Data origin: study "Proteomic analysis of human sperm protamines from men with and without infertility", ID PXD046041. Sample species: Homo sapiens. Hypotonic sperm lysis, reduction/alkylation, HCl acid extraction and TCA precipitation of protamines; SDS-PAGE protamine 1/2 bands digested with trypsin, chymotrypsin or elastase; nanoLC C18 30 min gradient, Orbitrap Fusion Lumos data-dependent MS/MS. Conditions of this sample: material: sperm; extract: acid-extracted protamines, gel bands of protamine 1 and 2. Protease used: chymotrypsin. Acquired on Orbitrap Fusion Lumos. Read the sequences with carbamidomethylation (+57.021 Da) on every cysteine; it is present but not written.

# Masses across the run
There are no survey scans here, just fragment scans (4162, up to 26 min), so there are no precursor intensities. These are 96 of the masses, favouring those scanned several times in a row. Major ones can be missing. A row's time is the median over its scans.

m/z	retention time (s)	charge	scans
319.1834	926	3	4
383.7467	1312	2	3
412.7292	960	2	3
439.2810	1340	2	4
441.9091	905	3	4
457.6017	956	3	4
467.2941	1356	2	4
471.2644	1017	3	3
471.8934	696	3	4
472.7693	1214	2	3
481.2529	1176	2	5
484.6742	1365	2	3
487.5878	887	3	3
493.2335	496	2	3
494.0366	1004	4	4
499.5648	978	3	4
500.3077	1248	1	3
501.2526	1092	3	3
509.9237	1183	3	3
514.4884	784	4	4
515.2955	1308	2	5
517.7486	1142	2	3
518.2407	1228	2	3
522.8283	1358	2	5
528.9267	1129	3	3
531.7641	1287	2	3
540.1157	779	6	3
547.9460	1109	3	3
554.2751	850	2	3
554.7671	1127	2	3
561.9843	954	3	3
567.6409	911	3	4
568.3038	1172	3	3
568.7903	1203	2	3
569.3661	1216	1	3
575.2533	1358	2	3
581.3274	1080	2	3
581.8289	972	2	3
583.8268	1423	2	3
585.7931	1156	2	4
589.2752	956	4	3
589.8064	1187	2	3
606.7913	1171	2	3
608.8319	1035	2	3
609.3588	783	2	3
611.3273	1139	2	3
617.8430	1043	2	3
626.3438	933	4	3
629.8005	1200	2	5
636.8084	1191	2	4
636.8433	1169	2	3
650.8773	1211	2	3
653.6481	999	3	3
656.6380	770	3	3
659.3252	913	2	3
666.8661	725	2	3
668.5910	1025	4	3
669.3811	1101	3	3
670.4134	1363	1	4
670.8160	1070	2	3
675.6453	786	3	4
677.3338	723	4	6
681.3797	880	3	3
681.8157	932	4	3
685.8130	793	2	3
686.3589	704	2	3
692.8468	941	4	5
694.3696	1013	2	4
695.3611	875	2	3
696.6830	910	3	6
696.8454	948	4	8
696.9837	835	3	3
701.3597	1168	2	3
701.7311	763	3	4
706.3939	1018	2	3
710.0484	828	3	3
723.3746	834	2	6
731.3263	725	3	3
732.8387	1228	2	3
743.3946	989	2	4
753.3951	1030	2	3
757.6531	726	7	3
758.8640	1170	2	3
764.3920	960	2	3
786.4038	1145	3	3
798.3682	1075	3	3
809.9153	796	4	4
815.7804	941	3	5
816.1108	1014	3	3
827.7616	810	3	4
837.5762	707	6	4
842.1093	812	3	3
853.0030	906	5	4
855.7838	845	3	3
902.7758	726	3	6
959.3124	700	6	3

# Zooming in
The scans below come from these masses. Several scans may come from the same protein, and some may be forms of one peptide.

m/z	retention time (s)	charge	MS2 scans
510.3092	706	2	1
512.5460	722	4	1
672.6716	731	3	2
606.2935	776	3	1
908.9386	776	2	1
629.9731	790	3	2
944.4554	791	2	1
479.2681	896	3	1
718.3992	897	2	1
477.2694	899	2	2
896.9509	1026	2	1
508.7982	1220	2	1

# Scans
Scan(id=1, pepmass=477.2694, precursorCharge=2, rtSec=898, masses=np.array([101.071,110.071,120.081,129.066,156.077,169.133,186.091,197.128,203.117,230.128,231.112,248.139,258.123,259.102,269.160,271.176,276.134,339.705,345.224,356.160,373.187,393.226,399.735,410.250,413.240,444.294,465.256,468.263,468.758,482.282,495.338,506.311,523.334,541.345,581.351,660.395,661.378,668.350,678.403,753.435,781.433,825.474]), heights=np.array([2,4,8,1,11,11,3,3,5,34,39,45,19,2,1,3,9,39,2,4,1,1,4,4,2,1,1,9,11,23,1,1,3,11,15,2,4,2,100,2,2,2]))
Assigned peaks: 156.077 (y1), 269.160 (y2), 482.282 (y4), 581.351 (y5), 678.403 (y6), 339.705 (y6(2+)), 825.474 (y7), 413.240 (y7(2+)), 276.134 (b2), 373.187 (b3), 399.735 (b7(2+)), 465.256 (y4-NH3), 661.378 (y6-NH3), 258.123 (b2-H2O), 356.160 (b3-NH3), 668.350 (b6-NH3), 781.433 (b7-NH3), 101.071 (a1), 248.139 (a2), 468.263 (p-H2O(2+)), 468.758 (p-NH3(2+)), 169.133 (internal PV-CO), 197.128 (internal PV), 410.250 (internal PVGR), 523.334 (internal PVGRI), 110.071 (immonium H), 120.081 (immonium F)
ID: QFPVGRIH
P(correct): 99%

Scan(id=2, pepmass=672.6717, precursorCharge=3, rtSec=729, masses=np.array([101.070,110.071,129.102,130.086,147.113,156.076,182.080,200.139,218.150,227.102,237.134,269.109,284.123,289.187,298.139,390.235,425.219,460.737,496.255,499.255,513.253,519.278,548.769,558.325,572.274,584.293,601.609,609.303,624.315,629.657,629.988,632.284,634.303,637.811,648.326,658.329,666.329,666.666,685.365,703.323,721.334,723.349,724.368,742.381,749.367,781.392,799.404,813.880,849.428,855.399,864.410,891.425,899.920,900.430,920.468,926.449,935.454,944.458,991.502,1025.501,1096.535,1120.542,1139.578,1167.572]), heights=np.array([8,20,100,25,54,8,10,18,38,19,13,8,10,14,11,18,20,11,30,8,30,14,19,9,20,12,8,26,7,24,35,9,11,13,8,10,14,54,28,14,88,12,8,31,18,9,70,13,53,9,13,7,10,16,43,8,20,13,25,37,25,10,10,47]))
Assigned peaks: 147.113 (y1), 218.150 (y2), 289.187 (y3), 390.235 (y4), 519.278 (y5), 634.303 (y6), 721.334 (y7), 849.428 (y8), 425.219 (y8(2+)), 920.468 (y9), 460.737 (y9(2+)), 991.502 (y10), 496.255 (y10(2+)), 1120.542 (y11), 609.303 (y12(2+)), 637.811 (y13(2+)), 666.329 (y14(2+)), 629.657 (y19(3+)), 572.274 (b5), 685.365 (b6), 742.381 (b7), 799.404 (b8), 1025.501 (b10), 513.253 (b10(2+)), 1096.535 (b11), 548.769 (b11(2+)), 1167.572 (b12), 584.293 (b12(2+)), 749.367 (b15(2+)), 813.880 (b16(2+)), 864.410 (b17(2+)), 899.920 (b18(2+)), 935.454 (b19(2+)), 129.102 (y1-H2O), 130.086 (y1-NH3), 200.139 (y2-H2O), 703.323 (y7-H2O), 724.368 (b7-H2O), 781.392 (b8-H2O), 855.399 (b17-H2O(2+)), 891.425 (b18-NH3(2+)), 926.449 (b19-H2O(2+)), 1139.578 (a12), 666.666 (p-H2O(3+)), 227.102 (internal PE), 284.123 (internal GPE), 298.139 (internal PEA), 101.070 (immonium Q), 629.988 (y19(3+) isotope), 900.430 (b18(2+) isotope)
ID: ESRAQLGGPEAAKSDETAAK
P(correct): 99%

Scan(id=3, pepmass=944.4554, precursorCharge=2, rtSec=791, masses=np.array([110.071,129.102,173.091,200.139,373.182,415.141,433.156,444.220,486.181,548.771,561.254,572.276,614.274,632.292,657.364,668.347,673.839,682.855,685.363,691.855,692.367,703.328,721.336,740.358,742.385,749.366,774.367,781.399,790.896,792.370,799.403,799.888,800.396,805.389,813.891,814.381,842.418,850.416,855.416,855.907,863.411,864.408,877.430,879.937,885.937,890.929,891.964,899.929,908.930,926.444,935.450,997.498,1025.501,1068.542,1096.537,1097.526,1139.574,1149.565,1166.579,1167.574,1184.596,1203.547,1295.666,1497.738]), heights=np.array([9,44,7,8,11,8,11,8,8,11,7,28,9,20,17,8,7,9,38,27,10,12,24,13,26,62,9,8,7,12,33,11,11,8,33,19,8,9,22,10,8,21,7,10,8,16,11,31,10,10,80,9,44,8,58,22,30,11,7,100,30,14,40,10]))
Compared with scan 2, the neutral mass is about 128.10 Da lighter. Recurring here: that scan's b10, b11, b11(2+), b12, b15(2+), b16(2+), b17(2+) and b18(2+). Shifted by that mass: scan 2's y8 to 721.336 (y7 here), y9 to 792.370 (y8 here), y10 to 863.411 (y9 here).
Assigned peaks: 721.336 (y7), 792.370 (y8), 863.411 (y9), 1203.547 (y13), 879.937 (y18(2+)), 373.182 (b3), 444.220 (b4), 572.276 (b5), 685.363 (b6), 742.385 (b7), 799.403 (b8), 1025.501 (b10), 1096.537 (b11), 548.771 (b11(2+)), 1167.574 (b12), 1295.666 (b13), 691.855 (b14(2+)), 1497.738 (b15), 749.366 (b15(2+)), 813.891 (b16(2+)), 864.408 (b17(2+)), 899.929 (b18(2+)), 703.328 (y7-H2O), 774.367 (y8-H2O), 781.399 (b8-H2O), 1149.565 (b12-H2O), 682.855 (b14-H2O(2+)), 740.358 (b15-H2O(2+)), 855.416 (b17-H2O(2+)), 855.907 (b17-NH3(2+)), 890.929 (b18-H2O(2+)), 657.364 (a6), 1068.542 (a11), 1139.574 (a12), 935.450 (p-H2O(2+)), 173.091 (internal TA), 200.139 (internal AK), 433.156 (internal SDET)
ID: ESRAQLGGPEAAKSDETAA
P(correct): 99%

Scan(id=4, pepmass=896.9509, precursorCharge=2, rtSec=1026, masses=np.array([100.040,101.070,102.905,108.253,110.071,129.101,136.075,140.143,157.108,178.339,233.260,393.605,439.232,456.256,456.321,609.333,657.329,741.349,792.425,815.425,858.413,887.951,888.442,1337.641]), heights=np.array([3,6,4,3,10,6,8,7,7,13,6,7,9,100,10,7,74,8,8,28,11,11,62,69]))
Assigned peaks: 1337.641 (y12), 456.256 (b4), 657.329 (b12(2+)), 439.232 (b4-NH3), 609.333 (b6-NH3), 741.349 (b14-NH3(2+)), 887.951 (p-H2O(2+)), 888.442 (p-NH3(2+)), 101.070 (immonium Q), 136.075 (immonium Y)
ID: RAIDGINQRSSDANLY
P(correct): 60%

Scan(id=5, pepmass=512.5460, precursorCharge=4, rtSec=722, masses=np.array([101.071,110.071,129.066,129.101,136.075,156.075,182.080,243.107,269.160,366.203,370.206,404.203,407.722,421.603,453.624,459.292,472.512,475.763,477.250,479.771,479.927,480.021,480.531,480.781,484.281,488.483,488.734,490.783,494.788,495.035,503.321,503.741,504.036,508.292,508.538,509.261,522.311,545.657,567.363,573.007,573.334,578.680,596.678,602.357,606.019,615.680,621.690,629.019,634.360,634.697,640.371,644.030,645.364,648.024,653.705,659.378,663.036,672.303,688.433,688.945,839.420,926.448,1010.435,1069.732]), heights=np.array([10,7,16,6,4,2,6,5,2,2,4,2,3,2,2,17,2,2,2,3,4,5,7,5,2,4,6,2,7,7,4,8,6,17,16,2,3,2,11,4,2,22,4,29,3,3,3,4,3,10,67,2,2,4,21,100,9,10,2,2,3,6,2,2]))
Assigned peaks: 269.160 (y2), 522.311 (y4), 503.321 (y8(2+)), 567.363 (y9(2+)), 688.433 (y11(2+)), 459.292 (y11(3+)), 578.680 (y14(3+)), 602.357 (y15(3+)), 640.371 (y16(3+)), 480.531 (y16(4+)), 659.378 (y17(3+)), 494.788 (y17(4+)), 129.066 (b2), 243.107 (b3), 672.303 (b7), 101.071 (a2), 508.292 (p-NH3(4+)), 110.071 (immonium H), 480.781 (y16(4+) isotope), 495.035 (y17(4+) isotope)
ID: AGNASRDNKKTRIIPRHL
P(correct): 99%

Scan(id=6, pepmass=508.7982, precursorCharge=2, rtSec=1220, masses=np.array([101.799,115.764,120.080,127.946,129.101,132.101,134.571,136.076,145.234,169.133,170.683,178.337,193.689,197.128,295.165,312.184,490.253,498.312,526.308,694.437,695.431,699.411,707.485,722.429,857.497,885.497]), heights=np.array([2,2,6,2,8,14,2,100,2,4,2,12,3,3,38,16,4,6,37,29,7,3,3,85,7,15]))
Assigned peaks: 132.101 (y1), 295.165 (y2), 526.308 (b6), 312.184 (b7(2+)), 722.429 (b8), 885.497 (b9), 498.312 (a6), 694.437 (a8), 857.497 (a9), 169.133 (internal PV-CO), 197.128 (internal PV), 136.076 (immonium Y)
ID: RIGAGAPVYL
P(correct): 90%

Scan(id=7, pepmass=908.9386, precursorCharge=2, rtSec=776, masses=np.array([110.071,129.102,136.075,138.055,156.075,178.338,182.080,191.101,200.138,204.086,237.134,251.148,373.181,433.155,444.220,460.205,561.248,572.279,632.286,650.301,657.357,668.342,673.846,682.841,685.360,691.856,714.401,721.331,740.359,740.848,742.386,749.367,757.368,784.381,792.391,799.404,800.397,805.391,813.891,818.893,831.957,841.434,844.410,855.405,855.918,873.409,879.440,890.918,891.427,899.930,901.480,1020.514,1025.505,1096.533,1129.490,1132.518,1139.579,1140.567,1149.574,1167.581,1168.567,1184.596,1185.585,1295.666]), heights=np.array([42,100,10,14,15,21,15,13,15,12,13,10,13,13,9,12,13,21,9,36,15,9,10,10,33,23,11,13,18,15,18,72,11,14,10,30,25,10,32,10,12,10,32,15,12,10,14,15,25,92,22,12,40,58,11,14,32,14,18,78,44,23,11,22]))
Compared with scan 3, this peptide measures about 71.03 Da lighter. Recurring here: scan 3's b8, b10, b11, b12, b13, b14(2+), b15(2+) and b16(2+). Shifted by that mass, divided by the ion's charge: scan 3's y7 to 650.301 (y6 here), y8 to 721.331 (y7 here), y13 to 1132.518 (y12 here), y18(2+) to 844.410 (y17(2+) here).
Assigned peaks: 191.101 (y2), 650.301 (y6), 721.331 (y7), 1132.518 (y12), 844.410 (y17(2+)), 373.181 (b3), 444.220 (b4), 572.279 (b5), 685.360 (b6), 742.386 (b7), 799.404 (b8), 1025.505 (b10), 1096.533 (b11), 1167.581 (b12), 1295.666 (b13), 691.856 (b14(2+)), 749.367 (b15(2+)), 813.891 (b16(2+)), 632.286 (y6-H2O), 792.391 (y16-NH3(2+)), 668.342 (b6-NH3), 879.440 (b9-NH3), 1149.574 (b12-H2O), 682.841 (b14-H2O(2+)), 740.359 (b15-H2O(2+)), 740.848 (b15-NH3(2+)), 805.391 (b16-NH3(2+)), 855.405 (b17-H2O(2+)), 1139.579 (a12), 899.930 (p-H2O(2+)), 200.138 (internal AK), 433.155 (internal SDET), 460.205 (internal KSDE)
ID: ESRAQLGGPEAAKSDETA
P(correct): 99%

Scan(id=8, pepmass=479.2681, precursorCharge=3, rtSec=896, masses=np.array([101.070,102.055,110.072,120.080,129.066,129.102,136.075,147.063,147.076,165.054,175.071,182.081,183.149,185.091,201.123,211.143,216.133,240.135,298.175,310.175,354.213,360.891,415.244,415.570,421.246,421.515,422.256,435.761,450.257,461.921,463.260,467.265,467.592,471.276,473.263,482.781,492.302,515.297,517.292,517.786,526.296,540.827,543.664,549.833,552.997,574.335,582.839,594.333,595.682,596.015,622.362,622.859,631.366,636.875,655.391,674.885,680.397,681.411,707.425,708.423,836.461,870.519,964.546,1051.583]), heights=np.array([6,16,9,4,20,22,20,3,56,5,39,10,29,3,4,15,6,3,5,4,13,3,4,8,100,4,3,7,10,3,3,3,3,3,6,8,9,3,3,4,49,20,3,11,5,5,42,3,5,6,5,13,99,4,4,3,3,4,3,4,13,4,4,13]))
Assigned peaks: 182.081 (y1), 310.175 (y2), 594.333 (y4), 707.425 (y5), 354.213 (y5(2+)), 836.461 (y6), 964.546 (y7), 482.781 (y7(2+)), 1051.583 (y8), 526.296 (y8(2+)), 582.839 (y9(2+)), 631.366 (y10(2+)), 421.246 (y10(3+)), 674.885 (y11(2+)), 450.257 (y11(3+)), 175.071 (b2), 517.292 (y8-H2O(2+)), 517.786 (y8-NH3(2+)), 622.362 (y10-H2O(2+)), 622.859 (y10-NH3(2+)), 147.076 (a2), 473.263 (p-H2O(3+)), 183.149 (internal PL-CO), 185.091 (internal SP), 201.123 (internal LS), 211.143 (internal PL), 216.133 (internal SK), 298.175 (internal SPL), 101.070 (immonium Q), 102.055 (immonium E), 136.075 (immonium Y)
ID: SSPLSKELRQKY
P(correct): 99%

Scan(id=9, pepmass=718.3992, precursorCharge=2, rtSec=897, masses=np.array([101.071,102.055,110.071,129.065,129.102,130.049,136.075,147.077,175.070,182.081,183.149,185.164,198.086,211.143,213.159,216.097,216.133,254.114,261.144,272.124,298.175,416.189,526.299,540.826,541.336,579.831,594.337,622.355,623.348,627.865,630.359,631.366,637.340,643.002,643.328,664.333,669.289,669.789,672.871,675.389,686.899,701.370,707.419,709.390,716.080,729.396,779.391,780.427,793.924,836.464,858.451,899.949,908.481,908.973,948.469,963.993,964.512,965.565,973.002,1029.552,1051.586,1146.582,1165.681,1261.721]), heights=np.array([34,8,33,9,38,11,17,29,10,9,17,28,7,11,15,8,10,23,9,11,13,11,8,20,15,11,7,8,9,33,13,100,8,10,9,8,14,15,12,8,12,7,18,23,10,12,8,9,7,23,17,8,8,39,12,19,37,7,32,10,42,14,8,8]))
The same neutral mass as scan 8, in a different charge state and at about the same time. Shared peaks include scan 8's b2, y1, y4, y5, y6, y8, y8(2+) and y10(2+).
Assigned peaks: 182.081 (y1), 594.337 (y4), 707.419 (y5), 836.464 (y6), 1051.586 (y8), 526.299 (y8(2+)), 1261.721 (y10), 631.366 (y10(2+)), 175.070 (b2), 272.124 (b3), 627.865 (b11(2+)), 622.355 (y10-H2O(2+)), 254.114 (b3-H2O), 147.077 (a2), 709.390 (p-H2O(2+)), 298.175 (internal SPL), 101.071 (immonium Q), 102.055 (immonium E), 136.075 (immonium Y)
ID: SSPLSKELRQKY
P(correct): 99%

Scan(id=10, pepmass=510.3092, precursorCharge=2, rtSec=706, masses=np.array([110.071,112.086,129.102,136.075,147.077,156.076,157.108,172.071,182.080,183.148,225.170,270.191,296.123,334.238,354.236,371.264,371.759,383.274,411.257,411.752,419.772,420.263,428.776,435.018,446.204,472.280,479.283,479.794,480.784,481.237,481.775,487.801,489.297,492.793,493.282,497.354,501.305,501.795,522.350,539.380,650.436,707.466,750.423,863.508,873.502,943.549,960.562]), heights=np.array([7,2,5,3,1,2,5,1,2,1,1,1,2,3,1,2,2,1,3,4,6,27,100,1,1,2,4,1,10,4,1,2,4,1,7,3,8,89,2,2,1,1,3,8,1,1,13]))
Assigned peaks: 182.080 (y1), 296.123 (y2), 481.237 (y4), 750.423 (y6), 863.508 (y7), 270.191 (b2), 383.274 (b3), 539.380 (b4), 334.238 (b5(2+)), 419.772 (b7(2+)), 522.350 (b4-NH3), 650.436 (b5-NH3), 707.466 (b6-NH3), 354.236 (b6-NH3(2+)), 411.257 (b7-NH3(2+)), 501.305 (p-H2O(2+)), 501.795 (p-NH3(2+)), 112.086 (immonium R-NH3), 136.075 (immonium Y)
ID: RLLRKGNY
P(correct): 98%

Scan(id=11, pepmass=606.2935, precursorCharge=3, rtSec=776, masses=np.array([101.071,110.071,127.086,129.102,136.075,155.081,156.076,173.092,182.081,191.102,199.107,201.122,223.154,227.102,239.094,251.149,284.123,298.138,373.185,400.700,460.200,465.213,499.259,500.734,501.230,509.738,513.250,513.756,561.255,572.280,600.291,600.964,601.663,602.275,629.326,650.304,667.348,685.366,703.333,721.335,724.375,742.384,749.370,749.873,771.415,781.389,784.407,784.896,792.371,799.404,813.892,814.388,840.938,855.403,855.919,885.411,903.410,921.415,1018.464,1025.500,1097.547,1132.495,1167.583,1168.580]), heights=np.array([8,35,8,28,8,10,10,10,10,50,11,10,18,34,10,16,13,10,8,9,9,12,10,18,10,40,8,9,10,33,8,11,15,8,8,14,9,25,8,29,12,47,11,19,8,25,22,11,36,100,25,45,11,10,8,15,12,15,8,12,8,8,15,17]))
Same neutral mass as scan 7, at another charge and at about the same time. The peaks in common include scan 7's b10, b12, b15(2+), b16(2+), y2, y6, y7 and y12.
Assigned peaks: 191.102 (y2), 650.304 (y6), 721.335 (y7), 792.371 (y8), 921.415 (y9), 1018.464 (y10), 509.738 (y10(2+)), 1132.495 (y12), 373.185 (b3), 572.280 (b5), 685.366 (b6), 742.384 (b7), 799.404 (b8), 1025.500 (b10), 513.250 (b10(2+)), 1167.583 (b12), 749.370 (b15(2+)), 813.892 (b16(2+)), 173.092 (y2-H2O), 703.333 (y7-H2O), 903.410 (y9-H2O), 500.734 (y10-H2O(2+)), 501.230 (y10-NH3(2+)), 667.348 (b6-H2O), 724.375 (b7-H2O), 781.389 (b8-H2O), 855.403 (b17-H2O(2+)), 771.415 (a8), 600.291 (p-H2O(3+)), 127.086 (internal GP-CO), 155.081 (internal GP), 199.107 (internal PE-CO), 227.102 (internal PE), 284.123 (internal GPE), 298.138 (internal PEA), 460.200 (internal KSDE), 101.071 (immonium Q), 513.756 (b10(2+) isotope), 749.873 (b15(2+) isotope), 814.388 (b16(2+) isotope), 1168.580 (b12 isotope)
ID: ESRAQLGGPEAAKSDETA
P(correct): 99%

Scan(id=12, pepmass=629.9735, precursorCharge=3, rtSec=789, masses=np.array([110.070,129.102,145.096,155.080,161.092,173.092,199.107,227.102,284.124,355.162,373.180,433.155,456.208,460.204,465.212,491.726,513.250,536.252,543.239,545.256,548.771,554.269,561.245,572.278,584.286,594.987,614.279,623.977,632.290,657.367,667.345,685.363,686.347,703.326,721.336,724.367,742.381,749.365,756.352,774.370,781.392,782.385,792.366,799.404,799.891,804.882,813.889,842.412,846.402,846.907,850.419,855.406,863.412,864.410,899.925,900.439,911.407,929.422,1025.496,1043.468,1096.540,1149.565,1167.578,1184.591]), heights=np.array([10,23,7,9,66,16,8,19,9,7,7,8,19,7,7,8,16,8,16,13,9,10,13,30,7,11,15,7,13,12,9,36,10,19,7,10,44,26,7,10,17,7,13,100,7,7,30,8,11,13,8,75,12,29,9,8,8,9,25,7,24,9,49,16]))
Same neutral mass as scan 3, in a different charge state and at about the same time. Recurring here: scan 3's b12, b15(2+), b16(2+), b17(2+), b18(2+), y7, y8 and y9.
Assigned peaks: 161.092 (y2), 721.336 (y7), 792.366 (y8), 863.412 (y9), 545.256 (y11(2+)), 373.180 (b3), 572.278 (b5), 685.363 (b6), 742.381 (b7), 799.404 (b8), 1025.496 (b10), 513.250 (b10(2+)), 1096.540 (b11), 548.771 (b11(2+)), 1167.578 (b12), 584.286 (b12(2+)), 749.365 (b15(2+)), 813.889 (b16(2+)), 864.410 (b17(2+)), 899.925 (b18(2+)), 703.326 (y7-H2O), 774.370 (y8-H2O), 536.252 (y11-H2O(2+)), 554.269 (b5-H2O), 667.345 (b6-H2O), 724.367 (b7-H2O), 781.392 (b8-H2O), 782.385 (b8-NH3), 1149.565 (b12-H2O), 804.882 (b16-H2O(2+)), 855.406 (b17-H2O(2+)), 657.367 (a6), 623.977 (p-H2O(3+)), 145.096 (internal TA-CO), 155.080 (internal GP), 173.092 (internal TA), 199.107 (internal PE-CO), 227.102 (internal PE), 284.124 (internal GPE), 355.162 (internal GPEA), 433.155 (internal SDET), 460.204 (internal KSDE)
ID: ESRAQLGGPEAAKSDETAA
P(correct): 99%

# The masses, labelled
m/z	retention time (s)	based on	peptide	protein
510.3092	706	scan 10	RLLRKGNY	H2AC1 (or a close relative)
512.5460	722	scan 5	AGNASRDNKKTRIIPRHL	H2AC1
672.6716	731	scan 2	ESRAQLGGPEAAKSDETAAK	HSPB1
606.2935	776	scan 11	ESRAQLGGPEAAKSDETA	HSPB1
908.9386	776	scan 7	ESRAQLGGPEAAKSDETA	HSPB1
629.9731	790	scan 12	ESRAQLGGPEAAKSDETAA	HSPB1
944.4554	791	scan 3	ESRAQLGGPEAAKSDETAA	HSPB1
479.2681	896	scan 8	SSPLSKELRQKY	RPL26 (or a close relative)
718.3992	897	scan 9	SSPLSKELRQKY	RPL26 (or a close relative)
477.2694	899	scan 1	QFPVGRIH	H2AC1 (or a close relative)
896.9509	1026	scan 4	RAIDGINQRSSDANLY (uncertain)	CAMP, if the peptide is right
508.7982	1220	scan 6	RIGAGAPVYL	H2AC1

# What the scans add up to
- Scans 1, 5, 6 and 10: 4 peptides of Histone H2A type 1-A (H2AC1, Q96QV6). These scans cover residues 25-40, 43-52 and 67-84 of its 131 residues. 2 of the peptides could also come from a close relative.
- Scans 2, 3, 7, 11 and 12: 3 peptides of Heat shock protein beta-1 (HSPB1, P04792). These scans cover residues 186-205 of its 205 residues.